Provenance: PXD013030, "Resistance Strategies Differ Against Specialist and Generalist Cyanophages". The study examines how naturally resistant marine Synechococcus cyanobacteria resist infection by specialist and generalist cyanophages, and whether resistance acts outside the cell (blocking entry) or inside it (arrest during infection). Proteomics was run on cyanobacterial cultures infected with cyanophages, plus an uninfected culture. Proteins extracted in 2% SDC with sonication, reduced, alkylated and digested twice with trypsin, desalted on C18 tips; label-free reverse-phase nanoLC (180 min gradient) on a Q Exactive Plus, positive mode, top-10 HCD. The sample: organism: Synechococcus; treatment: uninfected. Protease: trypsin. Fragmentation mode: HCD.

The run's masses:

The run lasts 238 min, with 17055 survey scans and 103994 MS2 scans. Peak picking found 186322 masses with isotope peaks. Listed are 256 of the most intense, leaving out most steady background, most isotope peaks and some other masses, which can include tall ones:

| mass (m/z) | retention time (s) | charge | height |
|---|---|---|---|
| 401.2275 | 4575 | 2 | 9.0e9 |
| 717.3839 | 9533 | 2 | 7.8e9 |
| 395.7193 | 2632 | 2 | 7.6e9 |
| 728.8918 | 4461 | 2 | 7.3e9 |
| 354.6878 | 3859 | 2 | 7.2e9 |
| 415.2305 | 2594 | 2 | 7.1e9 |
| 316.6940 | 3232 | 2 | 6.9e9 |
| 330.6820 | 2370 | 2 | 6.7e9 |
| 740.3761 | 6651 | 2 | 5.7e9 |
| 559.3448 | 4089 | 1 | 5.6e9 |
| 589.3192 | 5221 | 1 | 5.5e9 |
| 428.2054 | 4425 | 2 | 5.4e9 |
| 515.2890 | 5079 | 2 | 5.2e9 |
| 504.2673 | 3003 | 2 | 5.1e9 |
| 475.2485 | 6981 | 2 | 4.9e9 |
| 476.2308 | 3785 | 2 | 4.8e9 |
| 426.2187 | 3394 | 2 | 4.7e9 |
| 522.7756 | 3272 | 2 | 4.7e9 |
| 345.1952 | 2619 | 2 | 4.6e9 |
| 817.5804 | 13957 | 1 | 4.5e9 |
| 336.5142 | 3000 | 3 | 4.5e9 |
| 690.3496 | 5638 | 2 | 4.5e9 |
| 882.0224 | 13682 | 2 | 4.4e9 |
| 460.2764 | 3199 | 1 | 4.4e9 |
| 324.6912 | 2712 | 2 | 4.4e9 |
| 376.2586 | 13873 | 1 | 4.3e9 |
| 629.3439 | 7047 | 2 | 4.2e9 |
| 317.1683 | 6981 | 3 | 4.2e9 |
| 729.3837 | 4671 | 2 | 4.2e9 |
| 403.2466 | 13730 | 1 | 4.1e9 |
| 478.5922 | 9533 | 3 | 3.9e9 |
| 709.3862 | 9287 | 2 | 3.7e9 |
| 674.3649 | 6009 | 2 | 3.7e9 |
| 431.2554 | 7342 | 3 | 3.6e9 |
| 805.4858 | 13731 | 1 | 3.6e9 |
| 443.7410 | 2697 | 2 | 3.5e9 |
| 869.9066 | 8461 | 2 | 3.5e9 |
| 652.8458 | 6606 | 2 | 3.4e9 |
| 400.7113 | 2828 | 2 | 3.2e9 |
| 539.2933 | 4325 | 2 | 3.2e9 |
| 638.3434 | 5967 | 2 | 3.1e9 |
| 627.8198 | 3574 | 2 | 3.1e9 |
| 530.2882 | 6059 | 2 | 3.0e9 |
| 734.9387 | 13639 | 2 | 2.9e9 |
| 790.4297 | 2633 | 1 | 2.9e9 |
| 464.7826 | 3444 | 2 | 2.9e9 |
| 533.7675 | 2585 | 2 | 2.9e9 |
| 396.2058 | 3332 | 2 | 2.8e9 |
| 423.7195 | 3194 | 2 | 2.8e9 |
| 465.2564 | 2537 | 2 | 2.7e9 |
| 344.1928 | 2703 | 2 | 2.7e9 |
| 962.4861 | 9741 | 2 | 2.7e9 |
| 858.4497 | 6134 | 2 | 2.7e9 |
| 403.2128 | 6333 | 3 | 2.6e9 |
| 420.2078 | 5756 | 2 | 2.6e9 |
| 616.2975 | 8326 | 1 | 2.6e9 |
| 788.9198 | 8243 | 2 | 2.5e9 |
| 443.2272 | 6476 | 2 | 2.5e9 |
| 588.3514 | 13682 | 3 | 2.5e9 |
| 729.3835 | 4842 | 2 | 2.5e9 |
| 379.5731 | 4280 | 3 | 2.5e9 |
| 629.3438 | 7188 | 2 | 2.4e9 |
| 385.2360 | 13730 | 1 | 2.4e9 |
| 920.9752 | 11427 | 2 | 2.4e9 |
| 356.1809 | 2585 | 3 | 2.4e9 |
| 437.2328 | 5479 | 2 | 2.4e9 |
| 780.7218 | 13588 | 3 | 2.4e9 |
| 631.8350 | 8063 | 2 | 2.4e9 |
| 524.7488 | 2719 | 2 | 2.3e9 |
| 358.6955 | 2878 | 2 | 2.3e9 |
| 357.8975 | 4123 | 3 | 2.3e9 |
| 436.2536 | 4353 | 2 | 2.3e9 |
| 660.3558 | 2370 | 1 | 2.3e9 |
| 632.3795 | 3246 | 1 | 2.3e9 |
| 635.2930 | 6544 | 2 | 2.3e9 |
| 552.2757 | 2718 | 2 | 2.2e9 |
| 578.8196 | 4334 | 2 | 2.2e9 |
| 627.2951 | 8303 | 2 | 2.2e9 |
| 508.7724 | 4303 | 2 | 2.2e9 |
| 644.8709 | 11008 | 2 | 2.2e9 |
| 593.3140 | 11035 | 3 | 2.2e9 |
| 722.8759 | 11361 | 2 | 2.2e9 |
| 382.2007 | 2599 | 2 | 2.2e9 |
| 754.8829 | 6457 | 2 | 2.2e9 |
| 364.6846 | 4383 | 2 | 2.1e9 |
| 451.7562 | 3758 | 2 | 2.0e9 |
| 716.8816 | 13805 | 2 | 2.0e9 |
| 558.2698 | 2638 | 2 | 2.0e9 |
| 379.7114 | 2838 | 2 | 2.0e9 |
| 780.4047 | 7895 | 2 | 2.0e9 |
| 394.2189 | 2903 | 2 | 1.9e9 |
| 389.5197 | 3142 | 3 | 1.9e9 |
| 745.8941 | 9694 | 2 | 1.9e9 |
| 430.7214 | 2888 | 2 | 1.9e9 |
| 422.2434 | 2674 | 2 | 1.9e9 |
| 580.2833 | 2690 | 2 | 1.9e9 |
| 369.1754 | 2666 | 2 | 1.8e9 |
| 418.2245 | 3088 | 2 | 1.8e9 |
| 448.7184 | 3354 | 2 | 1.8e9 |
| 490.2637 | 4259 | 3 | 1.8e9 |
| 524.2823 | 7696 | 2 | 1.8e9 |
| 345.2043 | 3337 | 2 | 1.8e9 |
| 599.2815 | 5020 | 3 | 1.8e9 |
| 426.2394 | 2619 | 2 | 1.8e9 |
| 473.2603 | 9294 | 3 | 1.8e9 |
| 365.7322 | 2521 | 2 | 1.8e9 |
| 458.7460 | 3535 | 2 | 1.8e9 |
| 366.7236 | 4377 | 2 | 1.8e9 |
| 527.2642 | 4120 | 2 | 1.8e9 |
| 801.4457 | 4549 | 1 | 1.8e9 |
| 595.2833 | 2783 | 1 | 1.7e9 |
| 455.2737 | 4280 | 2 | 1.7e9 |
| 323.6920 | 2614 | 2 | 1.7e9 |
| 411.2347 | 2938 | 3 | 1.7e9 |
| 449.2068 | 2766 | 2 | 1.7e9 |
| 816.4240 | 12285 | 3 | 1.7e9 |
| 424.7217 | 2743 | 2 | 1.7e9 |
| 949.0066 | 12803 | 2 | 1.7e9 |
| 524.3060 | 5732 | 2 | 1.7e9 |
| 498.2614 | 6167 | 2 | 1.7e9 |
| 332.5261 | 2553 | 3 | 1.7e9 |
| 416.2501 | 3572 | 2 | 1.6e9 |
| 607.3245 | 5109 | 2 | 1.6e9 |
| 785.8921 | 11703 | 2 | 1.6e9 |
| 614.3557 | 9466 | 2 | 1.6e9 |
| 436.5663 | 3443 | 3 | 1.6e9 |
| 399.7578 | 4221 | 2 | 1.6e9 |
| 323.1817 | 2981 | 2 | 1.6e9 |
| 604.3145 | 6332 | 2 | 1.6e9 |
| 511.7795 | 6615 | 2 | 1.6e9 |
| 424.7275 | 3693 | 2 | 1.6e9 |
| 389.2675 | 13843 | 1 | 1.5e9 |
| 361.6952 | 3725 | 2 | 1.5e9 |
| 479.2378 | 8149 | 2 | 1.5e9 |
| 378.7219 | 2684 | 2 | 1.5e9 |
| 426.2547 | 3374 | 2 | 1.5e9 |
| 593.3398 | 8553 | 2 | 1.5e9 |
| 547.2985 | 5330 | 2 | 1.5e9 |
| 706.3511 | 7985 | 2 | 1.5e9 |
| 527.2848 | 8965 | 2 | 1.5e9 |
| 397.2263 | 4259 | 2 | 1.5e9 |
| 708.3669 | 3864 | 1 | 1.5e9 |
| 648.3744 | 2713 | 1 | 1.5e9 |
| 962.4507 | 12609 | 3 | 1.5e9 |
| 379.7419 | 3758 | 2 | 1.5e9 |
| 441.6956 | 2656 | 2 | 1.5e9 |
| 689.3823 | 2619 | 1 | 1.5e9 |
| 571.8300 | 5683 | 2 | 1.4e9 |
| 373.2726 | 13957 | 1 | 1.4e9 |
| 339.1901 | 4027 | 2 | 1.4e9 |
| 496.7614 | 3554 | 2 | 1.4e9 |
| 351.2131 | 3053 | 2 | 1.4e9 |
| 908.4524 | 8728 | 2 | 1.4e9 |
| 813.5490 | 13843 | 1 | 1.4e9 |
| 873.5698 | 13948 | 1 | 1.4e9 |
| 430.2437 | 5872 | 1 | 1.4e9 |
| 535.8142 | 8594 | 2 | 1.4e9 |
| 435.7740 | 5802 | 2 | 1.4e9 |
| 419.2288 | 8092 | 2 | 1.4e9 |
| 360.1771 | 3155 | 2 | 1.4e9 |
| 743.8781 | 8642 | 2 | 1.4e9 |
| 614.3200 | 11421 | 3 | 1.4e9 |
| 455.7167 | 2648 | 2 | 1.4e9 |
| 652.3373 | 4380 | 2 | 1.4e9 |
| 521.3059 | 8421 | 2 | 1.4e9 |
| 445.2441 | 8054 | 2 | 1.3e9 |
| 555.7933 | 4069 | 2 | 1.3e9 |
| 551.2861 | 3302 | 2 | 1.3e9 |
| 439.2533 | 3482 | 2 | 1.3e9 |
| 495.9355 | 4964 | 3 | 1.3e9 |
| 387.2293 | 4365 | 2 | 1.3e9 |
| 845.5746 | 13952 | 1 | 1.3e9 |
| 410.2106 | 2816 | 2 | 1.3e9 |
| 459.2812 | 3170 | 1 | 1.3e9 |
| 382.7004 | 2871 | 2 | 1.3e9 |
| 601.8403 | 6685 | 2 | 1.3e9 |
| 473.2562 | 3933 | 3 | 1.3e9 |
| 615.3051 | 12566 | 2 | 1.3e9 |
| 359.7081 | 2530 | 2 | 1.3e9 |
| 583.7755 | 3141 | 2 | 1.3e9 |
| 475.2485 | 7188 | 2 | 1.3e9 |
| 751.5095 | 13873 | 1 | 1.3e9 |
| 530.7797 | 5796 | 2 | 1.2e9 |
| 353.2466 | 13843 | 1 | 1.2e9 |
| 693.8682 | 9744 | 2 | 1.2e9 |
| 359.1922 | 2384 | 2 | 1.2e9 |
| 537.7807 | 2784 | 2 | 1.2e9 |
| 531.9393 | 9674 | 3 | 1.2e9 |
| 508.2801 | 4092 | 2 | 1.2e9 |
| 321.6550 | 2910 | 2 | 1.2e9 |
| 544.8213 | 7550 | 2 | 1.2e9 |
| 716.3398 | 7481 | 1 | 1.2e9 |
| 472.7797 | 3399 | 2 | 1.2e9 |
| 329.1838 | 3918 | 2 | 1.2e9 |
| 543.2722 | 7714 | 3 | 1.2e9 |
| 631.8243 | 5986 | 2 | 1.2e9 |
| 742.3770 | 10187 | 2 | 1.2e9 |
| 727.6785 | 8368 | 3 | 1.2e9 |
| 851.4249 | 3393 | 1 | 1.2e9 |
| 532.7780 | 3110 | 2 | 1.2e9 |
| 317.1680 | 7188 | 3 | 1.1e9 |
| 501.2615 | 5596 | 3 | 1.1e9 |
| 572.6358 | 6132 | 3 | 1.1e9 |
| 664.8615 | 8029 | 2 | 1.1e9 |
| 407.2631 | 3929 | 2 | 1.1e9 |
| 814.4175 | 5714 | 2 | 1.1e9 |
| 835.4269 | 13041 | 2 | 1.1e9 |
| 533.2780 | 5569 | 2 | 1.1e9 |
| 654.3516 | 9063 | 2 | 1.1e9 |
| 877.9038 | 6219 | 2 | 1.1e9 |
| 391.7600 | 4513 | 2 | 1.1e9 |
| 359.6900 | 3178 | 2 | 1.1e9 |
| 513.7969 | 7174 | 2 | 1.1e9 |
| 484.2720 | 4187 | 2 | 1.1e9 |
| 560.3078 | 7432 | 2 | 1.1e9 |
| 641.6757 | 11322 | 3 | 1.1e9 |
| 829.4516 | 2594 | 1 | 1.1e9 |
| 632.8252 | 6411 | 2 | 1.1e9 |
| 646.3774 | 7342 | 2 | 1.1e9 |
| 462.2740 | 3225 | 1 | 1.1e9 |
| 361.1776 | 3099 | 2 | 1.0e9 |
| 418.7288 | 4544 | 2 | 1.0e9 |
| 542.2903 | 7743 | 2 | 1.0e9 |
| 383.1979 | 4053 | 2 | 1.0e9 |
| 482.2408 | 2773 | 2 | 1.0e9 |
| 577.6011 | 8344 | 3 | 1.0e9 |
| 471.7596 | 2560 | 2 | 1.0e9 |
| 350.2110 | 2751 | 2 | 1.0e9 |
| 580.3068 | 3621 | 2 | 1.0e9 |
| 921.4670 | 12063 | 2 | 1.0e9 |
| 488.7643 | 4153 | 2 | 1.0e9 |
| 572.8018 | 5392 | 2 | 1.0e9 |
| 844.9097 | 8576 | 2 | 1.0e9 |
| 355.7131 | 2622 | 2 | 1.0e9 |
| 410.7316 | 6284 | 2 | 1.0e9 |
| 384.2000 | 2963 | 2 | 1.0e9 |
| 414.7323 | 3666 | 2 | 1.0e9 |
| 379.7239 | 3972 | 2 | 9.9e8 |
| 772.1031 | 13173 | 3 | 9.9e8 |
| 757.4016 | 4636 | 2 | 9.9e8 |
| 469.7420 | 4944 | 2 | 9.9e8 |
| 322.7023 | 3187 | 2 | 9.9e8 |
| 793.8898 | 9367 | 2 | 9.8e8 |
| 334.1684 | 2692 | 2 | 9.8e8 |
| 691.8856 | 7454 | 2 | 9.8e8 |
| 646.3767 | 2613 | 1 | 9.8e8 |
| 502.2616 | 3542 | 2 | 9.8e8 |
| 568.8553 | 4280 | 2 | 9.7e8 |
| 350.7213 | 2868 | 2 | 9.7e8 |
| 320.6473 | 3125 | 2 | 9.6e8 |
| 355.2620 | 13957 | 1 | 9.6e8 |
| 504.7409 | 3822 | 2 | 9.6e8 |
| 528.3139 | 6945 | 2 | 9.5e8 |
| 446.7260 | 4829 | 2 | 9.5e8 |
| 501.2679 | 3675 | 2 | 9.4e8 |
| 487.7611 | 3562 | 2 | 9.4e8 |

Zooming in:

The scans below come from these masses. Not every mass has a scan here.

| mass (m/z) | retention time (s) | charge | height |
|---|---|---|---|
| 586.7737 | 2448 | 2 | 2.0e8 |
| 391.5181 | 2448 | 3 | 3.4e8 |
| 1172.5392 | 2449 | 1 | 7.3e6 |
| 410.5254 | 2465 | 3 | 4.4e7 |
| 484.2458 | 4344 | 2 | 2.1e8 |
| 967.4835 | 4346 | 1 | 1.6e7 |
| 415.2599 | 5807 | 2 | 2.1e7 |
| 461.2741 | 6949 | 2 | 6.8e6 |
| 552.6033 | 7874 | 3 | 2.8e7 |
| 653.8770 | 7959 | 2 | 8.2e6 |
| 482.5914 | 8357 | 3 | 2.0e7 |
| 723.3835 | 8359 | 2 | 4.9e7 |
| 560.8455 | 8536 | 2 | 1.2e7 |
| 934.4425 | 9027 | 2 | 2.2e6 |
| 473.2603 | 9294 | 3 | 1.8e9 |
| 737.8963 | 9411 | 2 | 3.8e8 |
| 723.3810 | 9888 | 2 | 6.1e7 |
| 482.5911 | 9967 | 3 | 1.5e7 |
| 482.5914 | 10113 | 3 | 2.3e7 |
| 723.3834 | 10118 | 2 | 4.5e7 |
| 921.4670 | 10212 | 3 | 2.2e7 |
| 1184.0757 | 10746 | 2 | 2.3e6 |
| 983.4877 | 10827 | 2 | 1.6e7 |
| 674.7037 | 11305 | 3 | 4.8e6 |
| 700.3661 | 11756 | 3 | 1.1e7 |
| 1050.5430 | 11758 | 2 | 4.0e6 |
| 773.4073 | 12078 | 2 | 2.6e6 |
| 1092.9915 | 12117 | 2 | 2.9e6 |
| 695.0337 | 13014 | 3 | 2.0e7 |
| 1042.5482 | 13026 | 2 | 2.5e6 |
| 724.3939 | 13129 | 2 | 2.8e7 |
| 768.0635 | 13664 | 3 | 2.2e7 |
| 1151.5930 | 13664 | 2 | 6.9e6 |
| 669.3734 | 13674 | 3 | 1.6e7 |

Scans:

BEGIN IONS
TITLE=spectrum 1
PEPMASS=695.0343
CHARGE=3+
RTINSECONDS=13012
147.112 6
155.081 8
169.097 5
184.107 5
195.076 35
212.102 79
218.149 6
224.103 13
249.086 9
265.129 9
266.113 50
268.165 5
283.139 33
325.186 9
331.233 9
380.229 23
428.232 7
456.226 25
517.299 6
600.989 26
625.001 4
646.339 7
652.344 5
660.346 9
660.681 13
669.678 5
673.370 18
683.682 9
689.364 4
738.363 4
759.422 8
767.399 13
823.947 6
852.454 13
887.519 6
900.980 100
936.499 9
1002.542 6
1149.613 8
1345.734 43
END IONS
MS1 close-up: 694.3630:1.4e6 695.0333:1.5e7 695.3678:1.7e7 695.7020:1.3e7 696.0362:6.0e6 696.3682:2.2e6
Leading candidate: NPAPGLGMPVFDKLEADLAK
Est. probability: 99%
Next best: -
Peak assignments: 900.980 is y17^2; 212.102 is b2; 266.113 is b3-NH3; 1345.734 is y12; 195.076 is b2-NH3; 283.139 is b3; 600.989 is y17^3; 456.226 is internal PGLGM; 673.370 is y12^2; 767.399 is y14^2; 852.454 is y16^2; 331.233 is y3; 936.499 is y18^2; 265.129 is b3-H2O; 325.186 is internal PGLG; 1149.613 is y10; 759.422 is y7; 155.081 is internal PG; 646.339 is y6; 147.112 is y1; 218.149 is y2; 823.947 is y15^2; 1002.542 is y9; 887.519 is y8; 517.299 is y5; 169.097 is internal PA; 184.107 is a2; 268.165 is internal PGL; 689.364 is precursor-NH3^3; 738.363 is b8

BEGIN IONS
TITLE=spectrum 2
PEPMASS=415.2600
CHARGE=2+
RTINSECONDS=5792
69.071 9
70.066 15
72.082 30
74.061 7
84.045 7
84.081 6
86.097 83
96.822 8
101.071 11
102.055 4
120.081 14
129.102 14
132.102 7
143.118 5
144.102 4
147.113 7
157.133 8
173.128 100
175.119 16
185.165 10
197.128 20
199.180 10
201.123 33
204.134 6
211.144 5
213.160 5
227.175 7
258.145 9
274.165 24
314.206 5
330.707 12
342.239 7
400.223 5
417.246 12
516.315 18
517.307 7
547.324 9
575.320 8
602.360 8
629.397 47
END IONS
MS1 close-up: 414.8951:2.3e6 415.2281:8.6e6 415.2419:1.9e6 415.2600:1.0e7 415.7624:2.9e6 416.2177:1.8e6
Leading candidate: TVLVLER
Est. probability: 95%
Next best: -
Peak assignments: 173.128 is a2; 86.097 is Imm-L/I; 629.397 is y5; 201.123 is b2; 72.082 is Imm-V; 516.315 is y4; 175.119 is y1; 417.246 is y3; 185.165 is internal VL-CO; 84.045 is Imm-E-H2O; 74.061 is a1; 400.223 is y3-NH3; 213.160 is internal VL; 314.206 is b3; 102.055 is Imm-E

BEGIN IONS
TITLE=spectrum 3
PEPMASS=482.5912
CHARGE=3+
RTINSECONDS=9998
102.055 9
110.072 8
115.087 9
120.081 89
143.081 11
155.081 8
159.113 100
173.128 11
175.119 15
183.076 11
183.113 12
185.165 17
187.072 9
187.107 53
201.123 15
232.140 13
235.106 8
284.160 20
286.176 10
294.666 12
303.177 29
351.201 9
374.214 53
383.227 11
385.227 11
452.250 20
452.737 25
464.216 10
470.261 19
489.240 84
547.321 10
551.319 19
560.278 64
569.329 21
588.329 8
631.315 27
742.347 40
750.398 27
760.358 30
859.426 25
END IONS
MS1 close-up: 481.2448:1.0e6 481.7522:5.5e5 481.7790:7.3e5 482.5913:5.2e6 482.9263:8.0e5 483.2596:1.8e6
Leading candidate: SVVTTVVT(+27.99)AADAAGR
Est. probability: 90%
Next best: -
Peak assignments: 159.113 is a2; 489.240 is y5; 560.278 is y6; 187.107 is b2; 374.214 is y4; 742.347 is y8-H2O; 760.358 is y8; 303.177 is y3; 631.315 is y7; 859.426 is y9; 569.329 is b6-H2O; 470.261 is b5-H2O; 175.119 is y1; 201.123 is internal VT; 232.140 is y2; 183.113 is internal VT-H2O; 143.081 is internal AA; 173.128 is internal VT-CO; 286.176 is b3; 115.087 is internal AA-CO; 187.072 is internal AD

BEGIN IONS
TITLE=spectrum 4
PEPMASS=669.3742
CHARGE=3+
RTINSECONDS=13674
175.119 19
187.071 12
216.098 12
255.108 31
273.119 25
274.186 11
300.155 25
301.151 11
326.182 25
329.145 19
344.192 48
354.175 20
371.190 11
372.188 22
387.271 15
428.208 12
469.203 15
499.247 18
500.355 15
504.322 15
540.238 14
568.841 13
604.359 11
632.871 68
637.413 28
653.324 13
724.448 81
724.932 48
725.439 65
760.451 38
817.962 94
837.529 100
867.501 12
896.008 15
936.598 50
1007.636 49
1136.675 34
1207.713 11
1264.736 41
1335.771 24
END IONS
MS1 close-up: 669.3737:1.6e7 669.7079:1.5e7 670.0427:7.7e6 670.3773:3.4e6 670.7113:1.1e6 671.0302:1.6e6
Leading candidate: AGSGVDALAGAEAVISHLLVR
Est. probability: 99%
Next best: -
Peak assignments: 837.529 is y7; 817.962 is y16^2; 724.448 is y6; 632.871 is y12^2; 725.439 is y14^2+i; 936.598 is y8; 1007.636 is y9; 724.932 is y14^2; 344.192 is a5; 1264.736 is y12; 760.451 is y15^2; 1136.675 is y10; 255.108 is b4-H2O; 637.413 is y5; 300.155 is internal DAL; 273.119 is b4; 1335.771 is y13; 372.188 is b5; 354.175 is b5-H2O; 175.119 is y1; 329.145 is internal AGAE; 500.355 is y4; 896.008 is y18^2; 469.203 is b6-H2O; 504.322 is y9^2; 387.271 is y3; 540.238 is b7-H2O; 568.841 is y10^2; 653.324 is b8-H2O; 216.098 is b3; 867.501 is y17^2; 187.071 is internal DA; 371.190 is internal DALA; 1207.713 is y11; 604.359 is y11^2; 301.151 is internal GSGV; 274.186 is y2

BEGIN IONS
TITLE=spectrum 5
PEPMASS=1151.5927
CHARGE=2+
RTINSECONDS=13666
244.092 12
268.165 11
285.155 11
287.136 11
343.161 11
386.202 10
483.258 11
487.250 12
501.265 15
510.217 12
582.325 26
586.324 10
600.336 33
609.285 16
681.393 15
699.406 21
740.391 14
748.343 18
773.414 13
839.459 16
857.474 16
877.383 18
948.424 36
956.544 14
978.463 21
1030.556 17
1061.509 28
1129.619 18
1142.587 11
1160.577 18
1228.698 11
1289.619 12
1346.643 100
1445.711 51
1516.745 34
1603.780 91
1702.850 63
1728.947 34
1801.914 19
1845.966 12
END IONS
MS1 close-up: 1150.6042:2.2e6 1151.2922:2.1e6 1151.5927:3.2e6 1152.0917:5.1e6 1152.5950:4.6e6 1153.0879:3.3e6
Leading candidate: LTASQVVSAVGEVLAERDTEID
Est. probability: 99%
Next best: -
Peak assignments: 1346.643 is y12; 1603.780 is y15; 1702.850 is y16; 1445.711 is y13; 948.424 is y8; 1516.745 is y14; 600.336 is b6; 1061.509 is y9; 582.325 is b6-H2O; 699.406 is b7; 1801.914 is y17; 1160.577 is y10; 877.383 is y7; 748.343 is y6; 839.459 is b9-H2O; 857.474 is b9; 681.393 is b7-H2O; 501.265 is b5; 956.544 is b10; 1289.619 is y11; 268.165 is b3-H2O; 287.136 is internal ASQ; 483.258 is b5-H2O; 386.202 is internal ASQV

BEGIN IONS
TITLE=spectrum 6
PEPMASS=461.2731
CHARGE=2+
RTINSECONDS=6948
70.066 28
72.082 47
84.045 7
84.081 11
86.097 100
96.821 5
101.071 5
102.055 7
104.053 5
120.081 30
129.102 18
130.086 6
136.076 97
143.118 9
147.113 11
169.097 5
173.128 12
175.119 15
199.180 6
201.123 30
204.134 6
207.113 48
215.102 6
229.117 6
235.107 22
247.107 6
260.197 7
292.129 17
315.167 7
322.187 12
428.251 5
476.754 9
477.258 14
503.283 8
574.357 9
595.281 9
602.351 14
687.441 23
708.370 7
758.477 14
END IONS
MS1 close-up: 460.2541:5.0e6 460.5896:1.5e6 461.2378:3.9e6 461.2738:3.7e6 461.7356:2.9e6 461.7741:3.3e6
Leading candidate: YALNTVLK
Est. probability: 99%
Next best: -
Peak assignments: 86.097 is Imm-L/I; 136.076 is Imm-Y; 207.113 is a2; 72.082 is Imm-V; 201.123 is internal TV; 687.441 is y6; 235.107 is b2; 129.102 is y1-H2O; 758.477 is y7; 173.128 is internal TV-CO; 84.081 is Imm-K-NH3; 147.113 is y1; 574.357 is y5; 260.197 is y2; 315.167 is internal NTV; 130.086 is y1-NH3; 428.251 is internal LNTV

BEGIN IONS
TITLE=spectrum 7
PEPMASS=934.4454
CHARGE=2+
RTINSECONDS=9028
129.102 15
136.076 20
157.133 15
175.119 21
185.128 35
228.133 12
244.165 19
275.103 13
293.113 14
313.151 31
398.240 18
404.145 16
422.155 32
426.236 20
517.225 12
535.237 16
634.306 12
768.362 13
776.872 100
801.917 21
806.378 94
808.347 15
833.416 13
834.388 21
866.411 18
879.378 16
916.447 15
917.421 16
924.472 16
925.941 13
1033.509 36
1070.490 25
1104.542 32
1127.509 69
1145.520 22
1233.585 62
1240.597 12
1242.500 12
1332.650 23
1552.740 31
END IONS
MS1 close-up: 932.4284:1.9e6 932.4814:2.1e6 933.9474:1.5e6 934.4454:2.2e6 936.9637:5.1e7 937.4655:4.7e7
Leading candidate: EYELVEAVQPENAYGR via the M+1 peak
Est. probability: 99%
Next best: -
Peak assignments: 806.378 is y7; 1233.585 is y11; 1033.509 is y9; 422.155 is b3; 1104.542 is y10; 1332.650 is y12; 175.119 is y1; 834.388 is b7; 136.076 is Imm-Y; 535.237 is b4; 404.145 is b3-H2O; 293.113 is b2; 275.103 is b2-H2O; 517.225 is b4-H2O; 634.306 is b5; 228.133 is internal VQ

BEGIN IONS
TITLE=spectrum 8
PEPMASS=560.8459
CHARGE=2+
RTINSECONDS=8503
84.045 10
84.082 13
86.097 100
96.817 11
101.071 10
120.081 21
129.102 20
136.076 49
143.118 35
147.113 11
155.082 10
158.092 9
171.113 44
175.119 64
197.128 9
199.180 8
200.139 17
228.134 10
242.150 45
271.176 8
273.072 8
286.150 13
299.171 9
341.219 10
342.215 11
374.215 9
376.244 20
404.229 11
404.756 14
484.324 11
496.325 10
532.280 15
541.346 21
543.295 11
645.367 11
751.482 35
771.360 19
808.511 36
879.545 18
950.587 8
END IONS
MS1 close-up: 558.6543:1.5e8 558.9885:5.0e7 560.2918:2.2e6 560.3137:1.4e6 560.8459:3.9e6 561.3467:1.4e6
Leading candidate: GLAAGPLGPVIR
Est. probability: 99%
Next best: -
Peak assignments: 86.097 is Imm-L/I; 175.119 is y1; 242.150 is b3; 171.113 is b2; 808.511 is y8; 143.118 is a2; 751.482 is y7; 541.346 is y5; 376.244 is y7^2; 879.545 is y9; 404.756 is y8^2; 484.324 is y4; 155.082 is internal GP; 158.092 is y1-NH3; 197.128 is internal PV; 950.587 is y10; 271.176 is y2-NH3

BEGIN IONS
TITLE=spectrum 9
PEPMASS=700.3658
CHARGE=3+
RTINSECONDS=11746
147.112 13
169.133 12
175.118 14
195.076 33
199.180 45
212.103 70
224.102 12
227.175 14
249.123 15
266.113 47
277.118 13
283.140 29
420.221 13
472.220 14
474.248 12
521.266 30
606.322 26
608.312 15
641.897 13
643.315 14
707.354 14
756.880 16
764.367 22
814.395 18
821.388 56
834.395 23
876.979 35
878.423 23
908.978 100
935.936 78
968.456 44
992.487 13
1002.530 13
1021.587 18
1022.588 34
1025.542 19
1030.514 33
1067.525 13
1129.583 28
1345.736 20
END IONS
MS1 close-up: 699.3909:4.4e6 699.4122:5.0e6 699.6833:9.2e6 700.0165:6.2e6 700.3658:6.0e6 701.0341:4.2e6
Compared with scan 1, the neutral mass is about 15.99 Da heavier. The peaks in common include scan 1's b2, b3, y1 and y12. Moved by the same mass, divided by the ion's charge: that scan's y17^2 to 908.978, y17^3 to 606.322.
Leading candidate: NPAPGLGM(+15.99)PVFDKLEADLAK
Est. probability: 90%
Next best: -
Peak assignments: 908.978 is y17^2; 212.103 is b2; 266.113 is b3-NH3; 876.979 is y17-CH4SO^2; 195.076 is b2-NH3; 283.140 is b3; 606.322 is y17^3; 1345.736 is y12; 472.220 is internal PGLGM(+15.99); 147.112 is y1

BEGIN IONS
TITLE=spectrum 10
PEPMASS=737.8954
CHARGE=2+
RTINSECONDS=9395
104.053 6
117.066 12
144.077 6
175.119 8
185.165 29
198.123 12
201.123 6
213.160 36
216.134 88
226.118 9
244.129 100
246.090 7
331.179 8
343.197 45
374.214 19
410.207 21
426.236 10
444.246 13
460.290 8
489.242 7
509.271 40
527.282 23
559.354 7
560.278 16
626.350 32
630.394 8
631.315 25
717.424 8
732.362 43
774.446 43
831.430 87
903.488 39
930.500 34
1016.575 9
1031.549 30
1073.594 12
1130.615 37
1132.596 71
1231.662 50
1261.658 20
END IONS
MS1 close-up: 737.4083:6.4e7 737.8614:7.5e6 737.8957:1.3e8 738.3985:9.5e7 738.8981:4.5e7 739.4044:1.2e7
Compared with scan 3, the neutral mass is about 29.02 Da heavier. Shared peaks include scan 3's y1, y4, y5, y6 and y7.
Leading candidate: (+57.02)-SVVTTVVTAADAAGR
Est. probability: 70%
Next best: -
Peak assignments: 244.129 is b2; 216.134 is a2; 831.430 is y9; 1132.596 is y12; 1231.662 is y13; 343.197 is b3; 732.362 is y8; 930.500 is y10; 626.350 is b6-H2O; 1031.549 is y11; 631.315 is y7; 527.282 is b5-H2O; 374.214 is y4; 560.278 is y6; 444.246 is b4; 117.066 is a1; 426.236 is b4-H2O; 226.118 is b2-H2O; 175.119 is y1; 489.242 is y5; 201.123 is internal VT

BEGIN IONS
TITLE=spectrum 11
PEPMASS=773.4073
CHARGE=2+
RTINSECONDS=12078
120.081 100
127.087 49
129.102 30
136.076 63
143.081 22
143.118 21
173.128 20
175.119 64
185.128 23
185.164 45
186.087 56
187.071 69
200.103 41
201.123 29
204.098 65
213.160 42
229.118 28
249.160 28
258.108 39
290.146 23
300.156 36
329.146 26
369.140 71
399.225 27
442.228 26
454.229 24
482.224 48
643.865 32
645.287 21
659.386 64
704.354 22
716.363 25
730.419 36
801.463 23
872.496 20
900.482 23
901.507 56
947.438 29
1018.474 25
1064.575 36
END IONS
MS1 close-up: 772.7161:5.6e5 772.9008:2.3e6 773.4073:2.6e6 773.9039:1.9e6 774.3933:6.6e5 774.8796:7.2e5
Leading candidate: LVMDGSLIALDAAAQG via the M+1 peak
Est. probability: 85%
Next best: -
Peak assignments: 187.071 is y2-NH3; 204.098 is y2; 186.087 is y2-H2O; 185.164 is a2; 213.160 is b2; 258.108 is y3-NH3; 300.156 is internal ALD; 329.146 is y4-NH3; 716.363 is b7; 900.482 is b9; 872.496 is a9

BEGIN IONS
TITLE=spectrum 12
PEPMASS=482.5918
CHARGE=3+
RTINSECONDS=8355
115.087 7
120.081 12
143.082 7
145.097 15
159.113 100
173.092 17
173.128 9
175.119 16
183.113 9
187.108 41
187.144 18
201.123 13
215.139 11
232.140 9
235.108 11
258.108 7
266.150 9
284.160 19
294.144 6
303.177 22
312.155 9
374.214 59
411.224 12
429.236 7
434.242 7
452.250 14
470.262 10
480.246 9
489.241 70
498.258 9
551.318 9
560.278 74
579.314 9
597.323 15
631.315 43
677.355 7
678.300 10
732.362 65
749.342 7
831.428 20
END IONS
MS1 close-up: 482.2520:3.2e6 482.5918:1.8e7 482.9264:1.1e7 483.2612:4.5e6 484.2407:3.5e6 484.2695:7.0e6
Leading candidate: SVVT(+27.99)TVVTAADAAGR
Est. probability: 45%
Next best: SVVTT(+27.99)VVTAADAAGR (confidence 45%)
The peaks do not settle the modification site.
Peak assignments (top candidate): 159.113 is a2; 560.278 is y6; 489.241 is y5; 732.362 is y8; 374.214 is y4; 631.315 is y7; 187.108 is b2; 303.177 is y3; 831.428 is y9; 173.092 is internal TA; 175.119 is y1; 145.097 is internal TA-CO; 597.323 is b6-H2O; 201.123 is internal TV; 183.113 is internal TV-H2O; 232.140 is y2; 173.128 is internal TV-CO; 498.258 is b5-H2O; 258.108 is internal AAD; 143.082 is internal AA; 429.236 is internal VVT(+27.99)T; 115.087 is internal AA-CO

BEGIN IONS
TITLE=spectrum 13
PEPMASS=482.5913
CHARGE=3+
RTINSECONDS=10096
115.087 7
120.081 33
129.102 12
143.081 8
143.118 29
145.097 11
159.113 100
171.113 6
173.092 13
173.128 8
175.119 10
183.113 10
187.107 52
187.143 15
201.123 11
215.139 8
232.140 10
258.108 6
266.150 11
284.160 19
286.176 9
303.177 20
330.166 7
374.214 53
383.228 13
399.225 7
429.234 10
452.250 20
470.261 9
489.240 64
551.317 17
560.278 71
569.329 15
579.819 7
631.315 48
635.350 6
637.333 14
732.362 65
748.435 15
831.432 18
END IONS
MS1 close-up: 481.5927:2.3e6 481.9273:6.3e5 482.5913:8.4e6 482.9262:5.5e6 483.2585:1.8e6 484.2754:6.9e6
Leading candidate: SVVTT(+27.99)VVTAADAAGR
Est. probability: 35%
Next best: SVVT(+27.99)TVVTAADAAGR (confidence 35%)
The peaks do not settle the modification site.
Peak assignments (top candidate): 159.113 is a2; 560.278 is y6; 732.362 is y8; 489.240 is y5; 374.214 is y4; 187.107 is b2; 631.315 is y7; 303.177 is y3; 831.432 is y9; 173.092 is internal TA; 201.123 is internal VT; 145.097 is internal TA-CO; 175.119 is y1; 232.140 is y2; 429.234 is internal VVTT(+27.99); 183.113 is internal VT-H2O; 286.176 is b3; 173.128 is internal VT-CO; 143.081 is internal AA; 115.087 is internal AA-CO; 330.166 is internal VTT(+27.99); 258.108 is internal AAD

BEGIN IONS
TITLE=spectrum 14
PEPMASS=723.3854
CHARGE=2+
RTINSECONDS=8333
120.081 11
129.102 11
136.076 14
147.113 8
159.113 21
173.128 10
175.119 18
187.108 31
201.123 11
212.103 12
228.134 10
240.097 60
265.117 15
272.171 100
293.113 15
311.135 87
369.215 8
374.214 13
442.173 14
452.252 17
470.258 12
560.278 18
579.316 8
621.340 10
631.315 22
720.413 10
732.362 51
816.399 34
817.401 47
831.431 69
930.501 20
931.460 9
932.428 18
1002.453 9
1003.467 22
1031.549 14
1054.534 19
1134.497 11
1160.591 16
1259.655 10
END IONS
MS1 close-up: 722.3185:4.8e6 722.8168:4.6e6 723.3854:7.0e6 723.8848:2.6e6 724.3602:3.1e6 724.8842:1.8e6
The same neutral mass as scan 3, in a different charge state, but 28 min earlier. A modification may sit on another residue here, which would move the fragments between the two sites. Recurring here: that scan's b2, y1, y4, y6 and y7.
Leading candidate: SVVT(+27.99)TVVTAADAAGR
Est. probability: 80%
Next best: SVVTT(+27.99)VVTAADAAGR (confidence 10%)
The peaks do not settle the modification site.
Peak assignments (top candidate): 831.431 is y9; 732.362 is y8; 187.108 is b2; 631.315 is y7; 159.113 is a2; 930.501 is y10; 1054.534 is b11-H2O; 560.278 is y6; 175.119 is y1; 1160.591 is y12; 1031.549 is y11; 374.214 is y4; 1259.655 is y13

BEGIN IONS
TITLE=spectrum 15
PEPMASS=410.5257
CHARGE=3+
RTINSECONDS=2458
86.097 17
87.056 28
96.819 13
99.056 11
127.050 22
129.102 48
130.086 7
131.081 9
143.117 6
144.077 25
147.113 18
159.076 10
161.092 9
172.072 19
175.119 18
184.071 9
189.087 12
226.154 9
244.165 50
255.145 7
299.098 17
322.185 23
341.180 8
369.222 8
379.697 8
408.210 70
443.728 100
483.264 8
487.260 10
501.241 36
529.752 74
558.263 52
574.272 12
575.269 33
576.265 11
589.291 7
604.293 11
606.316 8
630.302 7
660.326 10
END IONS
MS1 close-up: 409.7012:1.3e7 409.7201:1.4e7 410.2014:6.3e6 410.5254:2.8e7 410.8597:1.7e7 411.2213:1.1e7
Leading candidate: (+57.02)-GGGDAGDRPSGAR
Est. probability: 70%
Next best: -
Peak assignments: 443.728 is y9^2; 529.752 is y11^2; 408.210 is y8^2; 558.263 is y12^2; 501.241 is y10^2; 87.056 is a1; 144.077 is a2; 322.185 is y6^2; 172.072 is b2; 175.119 is y1; 487.260 is y5; 379.697 is y7^2

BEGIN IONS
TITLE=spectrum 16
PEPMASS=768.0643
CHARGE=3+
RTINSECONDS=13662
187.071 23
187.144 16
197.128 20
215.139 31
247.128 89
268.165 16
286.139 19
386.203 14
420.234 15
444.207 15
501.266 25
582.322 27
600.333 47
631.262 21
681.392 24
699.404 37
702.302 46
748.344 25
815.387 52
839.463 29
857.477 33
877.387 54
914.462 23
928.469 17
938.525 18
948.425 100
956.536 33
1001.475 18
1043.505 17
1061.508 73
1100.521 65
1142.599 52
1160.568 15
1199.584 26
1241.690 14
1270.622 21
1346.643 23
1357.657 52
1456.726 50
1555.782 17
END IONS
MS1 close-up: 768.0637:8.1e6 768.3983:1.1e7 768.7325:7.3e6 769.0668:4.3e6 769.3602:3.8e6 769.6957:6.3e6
Same neutral mass as scan 5, at another charge and at about the same time. The peaks in common include that scan's b9, b10, y6, y7, y8, y9, y10 and y12.
Leading candidate: LTASQVVSAVGEVLAERDTEID
Est. probability: 99%
Next best: -
Peak assignments: 948.425 is y8; 247.128 is y2; 1061.508 is y9; 877.387 is y7; 1142.599 is b12; 600.333 is b6; 699.404 is b7; 857.477 is b9; 956.536 is b10; 215.139 is b2; 839.463 is b9-H2O; 582.322 is b6-H2O; 501.266 is b5; 748.344 is y6; 681.392 is b7-H2O; 1346.643 is y12; 187.071 is internal GE; 197.128 is b2-H2O; 286.139 is internal VGE; 938.525 is b10-H2O; 1043.505 is y9-H2O; 187.144 is a2; 268.165 is b3-H2O; 1160.568 is y10; 386.203 is internal ASQV

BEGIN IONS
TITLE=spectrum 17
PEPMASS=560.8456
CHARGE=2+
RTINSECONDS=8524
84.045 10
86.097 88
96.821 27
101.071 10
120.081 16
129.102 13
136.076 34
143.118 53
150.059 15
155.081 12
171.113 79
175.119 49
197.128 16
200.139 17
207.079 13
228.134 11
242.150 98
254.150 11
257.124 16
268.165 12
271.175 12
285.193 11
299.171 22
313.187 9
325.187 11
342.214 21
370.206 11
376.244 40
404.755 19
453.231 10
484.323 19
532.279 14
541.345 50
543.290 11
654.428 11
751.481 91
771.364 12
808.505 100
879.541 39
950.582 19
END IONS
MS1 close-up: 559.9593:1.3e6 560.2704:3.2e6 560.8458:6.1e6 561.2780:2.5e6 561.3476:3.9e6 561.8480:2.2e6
Same precursor as scan 8 and at about the same time. Shared peaks include scan 8's y4, y5, y7, y7^2, y8, y8^2, y9 and y10.
Leading candidate: GLAAGPLGPVIR
Est. probability: 99%
Next best: -
Peak assignments: 808.505 is y8; 242.150 is b3; 751.481 is y7; 86.097 is Imm-L/I; 171.113 is b2; 143.118 is a2; 541.345 is y5; 175.119 is y1; 376.244 is y7^2; 879.541 is y9; 342.214 is a5; 484.323 is y4; 404.755 is y8^2; 950.582 is y10; 197.128 is internal PV; 271.175 is y2-NH3; 155.081 is internal GP; 268.165 is internal GPL; 325.187 is internal GPLG; 370.206 is b5; 254.150 is internal GPV; 654.428 is y6; 285.193 is a4; 313.187 is b4

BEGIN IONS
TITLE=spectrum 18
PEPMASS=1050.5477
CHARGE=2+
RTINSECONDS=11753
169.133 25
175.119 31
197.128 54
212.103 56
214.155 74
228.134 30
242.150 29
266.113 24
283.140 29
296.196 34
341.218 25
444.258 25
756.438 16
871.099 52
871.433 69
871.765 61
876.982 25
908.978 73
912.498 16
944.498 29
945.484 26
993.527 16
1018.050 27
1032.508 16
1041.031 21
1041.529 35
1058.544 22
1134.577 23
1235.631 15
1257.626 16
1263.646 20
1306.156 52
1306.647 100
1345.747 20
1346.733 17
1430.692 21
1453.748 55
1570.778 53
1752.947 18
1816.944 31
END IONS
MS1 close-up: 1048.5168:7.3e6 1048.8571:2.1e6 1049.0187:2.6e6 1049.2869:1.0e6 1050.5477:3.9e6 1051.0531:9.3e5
Leading candidate: NPAPGLGM(+15.99)PVFDKLEADLAK via the M+1 peak
Est. probability: 50%
Next best: NPAP(+15.99)GLGMPVFDKLEADLAK via the M+1 peak (confidence 10%)
The peaks do not settle the modification site.
Peak assignments (top candidate): 908.978 is y17^2; 212.103 is b2; 1453.748 is b14; 1041.529 is precursor-NH3^2; 1816.944 is y17; 228.134 is internal GLG; 283.140 is b3; 944.498 is y18^2; 1018.050 is precursor-CH4SO^2; 876.982 is y17-CH4SO^2; 266.113 is b3-NH3; 1041.031 is precursor-H2O^2; 1752.947 is y17-CH4SO; 912.498 is y18-CH4SO^2

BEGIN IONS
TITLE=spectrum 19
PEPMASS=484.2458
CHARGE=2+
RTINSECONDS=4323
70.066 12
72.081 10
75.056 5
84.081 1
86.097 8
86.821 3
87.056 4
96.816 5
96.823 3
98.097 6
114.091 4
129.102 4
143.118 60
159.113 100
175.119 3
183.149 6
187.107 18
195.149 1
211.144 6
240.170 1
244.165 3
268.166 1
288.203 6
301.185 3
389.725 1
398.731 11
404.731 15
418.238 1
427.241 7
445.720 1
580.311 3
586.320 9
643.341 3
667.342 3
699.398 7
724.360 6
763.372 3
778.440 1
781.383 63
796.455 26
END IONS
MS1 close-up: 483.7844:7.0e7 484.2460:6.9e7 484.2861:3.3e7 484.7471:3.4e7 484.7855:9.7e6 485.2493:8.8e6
Leading candidate: SVGGSYELR
Est. probability: 99%
Next best: -
Peak assignments: 159.113 is a2; 781.383 is y7; 187.107 is b2; 72.081 is Imm-V; 86.097 is Imm-L/I; 724.360 is y6; 288.203 is y2; 667.342 is y5; 175.119 is y1; 580.311 is y4; 763.372 is y7-H2O

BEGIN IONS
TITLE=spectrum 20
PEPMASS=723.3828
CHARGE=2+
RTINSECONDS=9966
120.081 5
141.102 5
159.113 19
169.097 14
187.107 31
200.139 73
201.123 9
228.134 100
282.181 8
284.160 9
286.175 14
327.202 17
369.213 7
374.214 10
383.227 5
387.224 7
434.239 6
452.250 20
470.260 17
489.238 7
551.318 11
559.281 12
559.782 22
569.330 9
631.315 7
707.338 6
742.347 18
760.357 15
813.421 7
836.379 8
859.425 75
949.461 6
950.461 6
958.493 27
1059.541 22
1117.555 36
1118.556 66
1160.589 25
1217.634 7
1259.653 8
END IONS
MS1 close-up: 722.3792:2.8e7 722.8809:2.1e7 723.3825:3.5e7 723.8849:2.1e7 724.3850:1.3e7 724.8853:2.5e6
Same neutral mass as scan 3, at another charge. Shared peaks include that scan's b2, b3, y4, y5, y7, y8 and y9.
Leading candidate: SVVTTVVT(+27.99)AADAAGR
Est. probability: 90%
Next best: -
Peak assignments: 859.425 is y9; 187.107 is b2; 958.493 is y10; 1160.589 is y12; 1059.541 is y11; 159.113 is a2; 742.347 is y8-H2O; 470.260 is b5-H2O; 760.357 is y8; 169.097 is b2-H2O; 286.175 is b3; 374.214 is y4; 569.330 is b6-H2O; 201.123 is internal VT; 1259.653 is y13; 631.315 is y7; 489.238 is y5; 387.224 is b4; 369.213 is b4-H2O

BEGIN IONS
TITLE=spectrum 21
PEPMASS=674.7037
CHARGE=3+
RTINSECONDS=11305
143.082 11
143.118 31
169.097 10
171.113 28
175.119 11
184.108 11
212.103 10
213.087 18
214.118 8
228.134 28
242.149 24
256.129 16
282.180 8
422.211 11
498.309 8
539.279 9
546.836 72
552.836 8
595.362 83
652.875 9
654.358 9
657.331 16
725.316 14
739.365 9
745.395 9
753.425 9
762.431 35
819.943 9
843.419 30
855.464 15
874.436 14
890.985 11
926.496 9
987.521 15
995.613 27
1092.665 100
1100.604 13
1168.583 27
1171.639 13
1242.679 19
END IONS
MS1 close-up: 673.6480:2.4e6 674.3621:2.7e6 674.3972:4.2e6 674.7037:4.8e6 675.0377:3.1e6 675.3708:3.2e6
Leading candidate: GLAAADPAIAALIEK(+57.02)EQQR
Est. probability: 50%
Next best: GLAAADPAIAALIEKE(+57.02)QQR (confidence 20%)
The peaks do not settle the modification site.
Peak assignments (top candidate): 762.431 is y13^2; 143.118 is a2; 171.113 is b2; 242.149 is b3; 1242.679 is y10; 855.464 is y15^2; 987.521 is y7; 874.436 is y6; 1100.604 is y8; 1171.639 is y9; 175.119 is y1; 890.985 is y16^2; 819.943 is y14^2; 753.425 is y13-H2O^2; 745.395 is y5; 926.496 is y17^2; 214.118 is internal AAA; 282.180 is internal PAI

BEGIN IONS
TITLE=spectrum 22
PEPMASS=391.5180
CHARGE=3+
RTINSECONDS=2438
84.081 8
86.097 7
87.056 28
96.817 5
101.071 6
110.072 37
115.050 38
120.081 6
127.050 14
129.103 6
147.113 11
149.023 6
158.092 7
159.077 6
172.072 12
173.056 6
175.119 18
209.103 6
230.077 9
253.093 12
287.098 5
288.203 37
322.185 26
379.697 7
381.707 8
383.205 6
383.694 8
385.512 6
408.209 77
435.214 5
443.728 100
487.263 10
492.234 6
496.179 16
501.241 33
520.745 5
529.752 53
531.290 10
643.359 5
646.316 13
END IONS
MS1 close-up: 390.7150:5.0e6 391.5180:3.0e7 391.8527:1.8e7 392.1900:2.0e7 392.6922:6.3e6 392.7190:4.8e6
Leading candidate: GGGDAGDRPSGAR
Est. probability: 99%
Next best: -
Peak assignments: 443.728 is y9^2; 408.209 is y8^2; 529.752 is y11^2; 115.050 is b2; 501.241 is y10^2; 87.056 is a2; 322.185 is y6^2; 175.119 is y1; 172.072 is b3; 487.263 is y5; 230.077 is internal GGD; 379.697 is y7^2; 158.092 is y1-NH3; 173.056 is internal GD; 385.512 is precursor-H2O^3; 492.234 is y10-H2O^2; 435.214 is y9-NH3^2; 520.745 is y11-H2O^2; 287.098 is b4; 643.359 is y6

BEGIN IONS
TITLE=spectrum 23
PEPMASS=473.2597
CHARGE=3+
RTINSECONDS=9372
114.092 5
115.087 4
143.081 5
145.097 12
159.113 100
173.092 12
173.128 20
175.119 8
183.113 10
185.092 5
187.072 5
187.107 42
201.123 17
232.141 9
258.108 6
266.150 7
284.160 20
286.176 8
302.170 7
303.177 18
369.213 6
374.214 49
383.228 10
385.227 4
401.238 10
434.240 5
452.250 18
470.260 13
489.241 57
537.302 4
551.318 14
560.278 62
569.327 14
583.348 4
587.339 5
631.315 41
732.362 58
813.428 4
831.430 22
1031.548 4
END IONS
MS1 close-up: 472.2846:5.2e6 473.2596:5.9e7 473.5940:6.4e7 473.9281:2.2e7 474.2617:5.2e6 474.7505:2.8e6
Compared with scan 20, this peptide measures about 27.99 Da lighter. Recurring here: that scan's b2, b3, y4, y5 and y7. Shifted by that mass: scan 20's y8 to 732.362, y9 to 831.430, y11 to 1031.548.
Leading candidate: SVVTTVVTAADAAGR
Est. probability: 99%
Next best: -
Peak assignments: 159.113 is a2; 560.278 is y6; 732.362 is y8; 489.241 is y5; 374.214 is y4; 187.107 is b2; 631.315 is y7; 831.430 is y9; 284.160 is internal VTT-H2O; 173.128 is internal VT-CO; 303.177 is y3; 201.123 is internal VT; 569.327 is b6-H2O; 470.260 is b5-H2O; 145.097 is internal TA-CO; 173.092 is internal TA; 401.238 is internal VVTT; 183.113 is internal VT-H2O; 232.141 is y2; 175.119 is y1; 286.176 is b3; 302.170 is internal VTT; 258.108 is internal AAD; 369.213 is b4-H2O; 187.072 is internal AD; 587.339 is b6; 143.081 is internal AA; 813.428 is y9-H2O; 115.087 is internal AA-CO; 1031.548 is y11

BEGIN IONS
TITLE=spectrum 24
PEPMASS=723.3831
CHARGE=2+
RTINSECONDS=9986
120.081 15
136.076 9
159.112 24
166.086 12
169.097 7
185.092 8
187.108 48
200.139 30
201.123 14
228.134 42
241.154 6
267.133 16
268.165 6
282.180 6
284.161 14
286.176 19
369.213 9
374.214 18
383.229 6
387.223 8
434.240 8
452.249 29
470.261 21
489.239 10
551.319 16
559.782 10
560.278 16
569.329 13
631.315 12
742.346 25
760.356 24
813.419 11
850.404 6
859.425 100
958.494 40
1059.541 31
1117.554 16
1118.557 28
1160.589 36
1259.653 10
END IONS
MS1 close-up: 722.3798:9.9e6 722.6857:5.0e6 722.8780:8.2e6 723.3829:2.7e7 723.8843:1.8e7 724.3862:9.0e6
The same neutral mass as scan 3, in a different charge state and at about the same time. Shared peaks include scan 3's b2, b3, y4, y5, y6, y7, y8 and y9.
Leading candidate: SVVTTVVT(+27.99)AADAAGR
Est. probability: 90%
Next best: -
Peak assignments: 859.425 is y9; 187.108 is b2; 958.494 is y10; 1160.589 is y12; 1059.541 is y11; 742.346 is y8-H2O; 159.112 is a2; 760.356 is y8; 470.261 is b5-H2O; 286.176 is b3; 374.214 is y4; 560.278 is y6; 201.123 is internal VT; 569.329 is b6-H2O; 631.315 is y7; 489.239 is y5; 1259.653 is y13; 369.213 is b4-H2O; 387.223 is b4; 169.097 is b2-H2O; 268.165 is b3-H2O

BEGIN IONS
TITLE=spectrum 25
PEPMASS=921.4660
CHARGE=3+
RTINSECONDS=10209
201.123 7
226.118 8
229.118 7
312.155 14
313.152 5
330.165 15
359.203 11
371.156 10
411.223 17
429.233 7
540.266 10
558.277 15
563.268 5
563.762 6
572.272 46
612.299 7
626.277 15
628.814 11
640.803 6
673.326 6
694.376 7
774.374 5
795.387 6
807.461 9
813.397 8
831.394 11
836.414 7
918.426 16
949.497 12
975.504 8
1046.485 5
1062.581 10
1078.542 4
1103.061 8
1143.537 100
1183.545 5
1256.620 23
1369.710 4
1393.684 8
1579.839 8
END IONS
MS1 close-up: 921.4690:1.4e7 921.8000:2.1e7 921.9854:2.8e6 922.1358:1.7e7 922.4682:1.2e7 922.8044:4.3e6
Leading candidate: DLTVEPSAPSADPLILPQSGTGQEPSR
Est. probability: 99%
Next best: -
Peak assignments: 1143.537 is y11; 572.272 is y11^2; 1256.620 is y12; 411.223 is b4-H2O; 918.426 is y9; 330.165 is b3; 558.277 is b5; 312.155 is b3-H2O; 628.814 is y12^2; 831.394 is y8; 359.203 is y3; 371.156 is internal PSAD; 540.266 is b5-H2O; 975.504 is y19^2; 1393.684 is b14; 226.118 is internal PQ; 813.397 is b8; 1103.061 is y22^2; 1579.839 is y15; 429.233 is b4; 201.123 is a2; 229.118 is b2; 563.762 is y11-NH3^2; 673.326 is y6; 795.387 is b8-H2O; 1046.485 is y10; 1183.545 is b12; 313.152 is internal PQS; 563.268 is y11-H2O^2; 774.374 is y7; 1369.710 is y13

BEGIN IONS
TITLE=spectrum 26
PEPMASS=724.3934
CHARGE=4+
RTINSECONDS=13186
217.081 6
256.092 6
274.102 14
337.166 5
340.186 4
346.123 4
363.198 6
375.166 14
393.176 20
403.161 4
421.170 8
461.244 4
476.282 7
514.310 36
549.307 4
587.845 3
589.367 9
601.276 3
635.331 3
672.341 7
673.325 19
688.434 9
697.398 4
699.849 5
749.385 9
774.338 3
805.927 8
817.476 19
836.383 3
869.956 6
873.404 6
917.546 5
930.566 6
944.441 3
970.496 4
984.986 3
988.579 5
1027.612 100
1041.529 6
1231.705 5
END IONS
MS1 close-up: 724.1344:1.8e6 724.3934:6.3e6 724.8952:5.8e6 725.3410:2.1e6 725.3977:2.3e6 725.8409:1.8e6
Leading candidate: RVQELAASDALQLVEGDLRNPDVLDR via the M+2 peak
Est. probability: 90%
Next best: -
Peak assignments: 749.385 is y13^2; 805.927 is y14^2; 869.956 is y15^2; 1041.529 is b10; 699.849 is y12^2; 697.398 is b6; 549.307 is y9^2; 970.496 is b9; 635.331 is y11^2

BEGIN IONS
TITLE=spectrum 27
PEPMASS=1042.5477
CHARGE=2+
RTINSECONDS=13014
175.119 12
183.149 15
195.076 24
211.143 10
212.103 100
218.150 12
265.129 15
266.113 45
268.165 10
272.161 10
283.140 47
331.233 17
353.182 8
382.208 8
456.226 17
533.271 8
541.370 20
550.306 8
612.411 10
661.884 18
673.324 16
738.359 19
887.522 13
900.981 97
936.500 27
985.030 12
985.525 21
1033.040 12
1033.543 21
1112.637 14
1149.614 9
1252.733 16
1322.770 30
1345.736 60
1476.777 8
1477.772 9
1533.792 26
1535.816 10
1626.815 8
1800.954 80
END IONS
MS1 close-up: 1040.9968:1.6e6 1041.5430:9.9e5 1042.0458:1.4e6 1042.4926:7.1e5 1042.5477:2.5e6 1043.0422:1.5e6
Leading candidate: NPAPGLGMPVFDKLEADLAK via the M+1 peak
Est. probability: 99%
Next best: -
Peak assignments: 212.103 is b2; 900.981 is y17^2; 1800.954 is y17; 1345.736 is y12; 283.140 is b3; 266.113 is b3-NH3; 936.500 is y18^2; 1533.792 is y14; 195.076 is b2-NH3; 985.525 is y9-NH3; 1033.543 is precursor-NH3^2; 738.359 is b8; 331.233 is y3; 456.226 is internal PGLGM; 265.129 is b3-H2O; 887.522 is y8; 985.030 is y19^2; 1033.040 is precursor-H2O^2; 218.150 is y2; 268.165 is internal PGL; 1477.772 is y13+i; 1149.614 is y10; 533.271 is b6-NH3; 1476.777 is y13

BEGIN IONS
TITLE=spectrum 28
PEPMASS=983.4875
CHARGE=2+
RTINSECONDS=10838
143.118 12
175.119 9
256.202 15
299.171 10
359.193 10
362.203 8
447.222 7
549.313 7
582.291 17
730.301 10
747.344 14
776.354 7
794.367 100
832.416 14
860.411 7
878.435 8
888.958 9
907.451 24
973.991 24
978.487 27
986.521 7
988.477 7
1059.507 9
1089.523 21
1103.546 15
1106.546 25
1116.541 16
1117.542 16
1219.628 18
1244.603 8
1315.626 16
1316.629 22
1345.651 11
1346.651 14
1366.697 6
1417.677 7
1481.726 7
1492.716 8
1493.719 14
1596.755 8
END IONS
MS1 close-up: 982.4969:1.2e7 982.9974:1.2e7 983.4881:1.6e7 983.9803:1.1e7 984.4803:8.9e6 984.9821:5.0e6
Leading candidate: LANADDFIQALPDGYNTK
Est. probability: 90%
Next best: -
Peak assignments: 794.367 is y7; 978.487 is y9; 1106.546 is y10; 907.451 is y8; 1089.523 is y10-NH3; 1219.628 is y11; 582.291 is y5; 832.416 is a8; 299.171 is b3; 730.301 is b7-NH3; 1059.507 is b10; 1596.755 is y14; 362.203 is y3; 988.477 is b9; 1481.726 is y13; 776.354 is y7-H2O; 860.411 is b8; 1366.697 is y12

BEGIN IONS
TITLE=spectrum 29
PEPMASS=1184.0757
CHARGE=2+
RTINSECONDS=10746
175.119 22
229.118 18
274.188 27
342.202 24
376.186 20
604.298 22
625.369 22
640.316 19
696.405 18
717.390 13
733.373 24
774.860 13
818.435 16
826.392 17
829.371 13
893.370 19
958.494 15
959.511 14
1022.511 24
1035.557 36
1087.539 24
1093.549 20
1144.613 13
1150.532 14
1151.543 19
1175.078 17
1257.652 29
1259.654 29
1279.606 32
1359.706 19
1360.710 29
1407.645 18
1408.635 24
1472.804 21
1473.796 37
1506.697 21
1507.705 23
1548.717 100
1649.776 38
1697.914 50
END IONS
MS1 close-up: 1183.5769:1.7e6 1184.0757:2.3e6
Leading candidate: LFDVEITPGDGEAPVWHNDVR via the M+1 peak
Est. probability: 99%
Next best: -
Peak assignments: 1548.717 is y14; 1649.776 is y15; 1279.606 is y11; 274.188 is y2; 342.202 is internal VEI; 1022.511 is y8; 1087.539 is b10; 604.298 is b5; 175.119 is y1; 1093.549 is y9; 376.186 is b3; 640.316 is y5; 229.118 is internal VE; 826.392 is y6; 1175.078 is precursor-NH3^2; 818.435 is b7; 717.390 is b6; 774.860 is y14^2

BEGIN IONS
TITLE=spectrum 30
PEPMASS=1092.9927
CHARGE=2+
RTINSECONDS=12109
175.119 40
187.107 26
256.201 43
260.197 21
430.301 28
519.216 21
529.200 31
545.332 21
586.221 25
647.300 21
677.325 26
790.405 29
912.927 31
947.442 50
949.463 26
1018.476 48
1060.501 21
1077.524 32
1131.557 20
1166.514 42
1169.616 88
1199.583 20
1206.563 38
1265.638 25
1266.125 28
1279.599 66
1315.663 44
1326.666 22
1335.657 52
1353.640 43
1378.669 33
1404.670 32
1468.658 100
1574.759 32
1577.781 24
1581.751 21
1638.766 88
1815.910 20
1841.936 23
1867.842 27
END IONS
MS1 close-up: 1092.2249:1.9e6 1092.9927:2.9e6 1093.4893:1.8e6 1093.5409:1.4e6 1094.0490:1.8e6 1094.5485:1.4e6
Leading candidate: N(+0.98)GTSWGIDFEQM(+15.99)EQDGLLK
Est. probability: 95%
Next best: -
Peak assignments: 1468.658 is y12; 1638.766 is y14; 947.442 is y16-H2O^2; 1353.640 is y11; 1206.563 is y10; 1404.670 is y12-CH4SO; 1574.759 is y14-CH4SO; 1077.524 is y9; 912.927 is y15^2; 529.200 is b5-H2O; 430.301 is y4; 949.463 is y8; 677.325 is y11^2; 586.221 is b6-H2O; 545.332 is y5; 1060.501 is y9-NH3; 1581.751 is y13; 260.197 is y2

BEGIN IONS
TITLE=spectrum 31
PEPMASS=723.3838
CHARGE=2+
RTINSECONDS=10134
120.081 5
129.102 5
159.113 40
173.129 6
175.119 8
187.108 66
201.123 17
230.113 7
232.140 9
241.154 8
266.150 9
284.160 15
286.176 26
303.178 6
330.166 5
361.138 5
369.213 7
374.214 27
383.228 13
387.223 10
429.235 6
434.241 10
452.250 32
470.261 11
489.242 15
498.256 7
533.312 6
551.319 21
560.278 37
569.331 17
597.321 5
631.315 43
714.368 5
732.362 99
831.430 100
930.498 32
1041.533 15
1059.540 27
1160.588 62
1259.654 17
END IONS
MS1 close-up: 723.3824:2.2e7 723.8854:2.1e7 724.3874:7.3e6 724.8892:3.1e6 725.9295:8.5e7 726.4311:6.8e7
The same neutral mass as scan 3, in a different charge state, but 2 min later. A modification may sit on another residue here, which would move the fragments between the two sites. Shared peaks include that scan's b3, y1, y2, y3, y4, y5, y6 and y7.
Leading candidate: SVVTT(+27.99)VVTAADAAGR
Est. probability: 90%
Next best: -
Peak assignments: 831.430 is y9; 732.362 is y8; 187.108 is b2; 1160.588 is y12; 631.315 is y7; 159.113 is a2; 560.278 is y6; 930.498 is y10; 1059.540 is y11; 374.214 is y4; 286.176 is b3; 1259.654 is y13; 201.123 is internal VT; 489.242 is y5; 1041.533 is y11-H2O; 387.223 is b4; 232.140 is y2; 175.119 is y1; 369.213 is b4-H2O; 498.256 is b5-H2O; 429.235 is internal VVTT(+27.99); 303.178 is y3; 173.129 is internal VT-CO; 597.321 is b6-H2O; 330.166 is internal VTT(+27.99)

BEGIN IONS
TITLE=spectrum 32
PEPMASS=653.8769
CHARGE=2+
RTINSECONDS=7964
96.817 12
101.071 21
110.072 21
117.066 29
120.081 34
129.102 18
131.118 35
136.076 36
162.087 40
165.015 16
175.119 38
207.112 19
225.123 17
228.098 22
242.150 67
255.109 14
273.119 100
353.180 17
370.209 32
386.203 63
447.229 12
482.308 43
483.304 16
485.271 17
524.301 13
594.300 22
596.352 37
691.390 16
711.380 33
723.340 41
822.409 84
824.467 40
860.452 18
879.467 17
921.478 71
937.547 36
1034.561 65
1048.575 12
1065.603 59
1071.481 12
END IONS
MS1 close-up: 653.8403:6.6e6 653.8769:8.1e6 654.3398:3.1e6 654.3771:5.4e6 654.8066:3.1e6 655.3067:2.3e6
Leading candidate: LQQLLDNPPLR
Est. probability: 99%
Next best: -
Peak assignments: 242.150 is b2; 1065.603 is y9; 482.308 is y4; 824.467 is y7; 175.119 is y1; 596.352 is y5; 937.547 is y8; 711.380 is y6; 370.209 is b3; 101.071 is Imm-Q; 225.123 is b2-NH3; 353.180 is b3-NH3; 524.301 is y9-H2O^2; 1048.575 is y9-NH3

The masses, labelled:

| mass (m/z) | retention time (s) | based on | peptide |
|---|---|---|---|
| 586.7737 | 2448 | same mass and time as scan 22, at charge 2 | GGGDAGDRPSGAR |
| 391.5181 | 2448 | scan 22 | GGGDAGDRPSGAR |
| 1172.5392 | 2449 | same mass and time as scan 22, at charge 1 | GGGDAGDRPSGAR |
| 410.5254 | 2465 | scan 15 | (+57.02)-GGGDAGDRPSGAR (uncertain) |
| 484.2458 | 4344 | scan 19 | SVGGSYELR |
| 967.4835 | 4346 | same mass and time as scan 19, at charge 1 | SVGGSYELR |
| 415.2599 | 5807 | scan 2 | TVLVLER |
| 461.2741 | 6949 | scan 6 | YALNTVLK |
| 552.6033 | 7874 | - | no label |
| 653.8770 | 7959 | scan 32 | LQQLLDNPPLR |
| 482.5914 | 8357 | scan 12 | SVVT(+27.99)TVVTAADAAGR (site uncertain) |
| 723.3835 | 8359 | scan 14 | SVVT(+27.99)TVVTAADAAGR (site uncertain) |
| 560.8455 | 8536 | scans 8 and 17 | GLAAGPLGPVIR |
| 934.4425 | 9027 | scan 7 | EYELVEAVQPENAYGR via the M+1 peak |
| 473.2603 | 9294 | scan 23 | SVVTTVVTAADAAGR |
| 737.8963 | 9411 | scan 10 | (+57.02)-SVVTTVVTAADAAGR (uncertain) |
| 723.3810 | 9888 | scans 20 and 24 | SVVTTVVT(+27.99)AADAAGR |
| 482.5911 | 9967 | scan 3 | SVVTTVVT(+27.99)AADAAGR |
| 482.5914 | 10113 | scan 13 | SVVTT(+27.99)VVTAADAAGR (only a guess) |
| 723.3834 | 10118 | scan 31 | SVVTT(+27.99)VVTAADAAGR |
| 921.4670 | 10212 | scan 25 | DLTVEPSAPSADPLILPQSGTGQEPSR |
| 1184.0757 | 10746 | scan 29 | LFDVEITPGDGEAPVWHNDVR via the M+1 peak |
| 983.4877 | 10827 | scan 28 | LANADDFIQALPDGYNTK |
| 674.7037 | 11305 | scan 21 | GLAAADPAIAALIEK(+57.02)EQQR (uncertain) |
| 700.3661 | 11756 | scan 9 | NPAPGLGM(+15.99)PVFDKLEADLAK |
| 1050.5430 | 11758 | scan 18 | NPAPGLGM(+15.99)PVFDKLEADLAK via the M+1 peak (only a guess) |
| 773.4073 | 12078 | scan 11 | LVMDGSLIALDAAAQG via the M+1 peak |
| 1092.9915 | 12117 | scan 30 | N(+0.98)GTSWGIDFEQM(+15.99)EQDGLLK |
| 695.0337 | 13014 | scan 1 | NPAPGLGMPVFDKLEADLAK |
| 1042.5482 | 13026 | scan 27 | NPAPGLGMPVFDKLEADLAK via the M+1 peak |
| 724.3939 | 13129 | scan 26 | RVQELAASDALQLVEGDLRNPDVLDR via the M+2 peak |
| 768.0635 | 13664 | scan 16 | LTASQVVSAVGEVLAERDTEID |
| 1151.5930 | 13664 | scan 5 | LTASQVVSAVGEVLAERDTEID |
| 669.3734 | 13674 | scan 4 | AGSGVDALAGAEAVISHLLVR |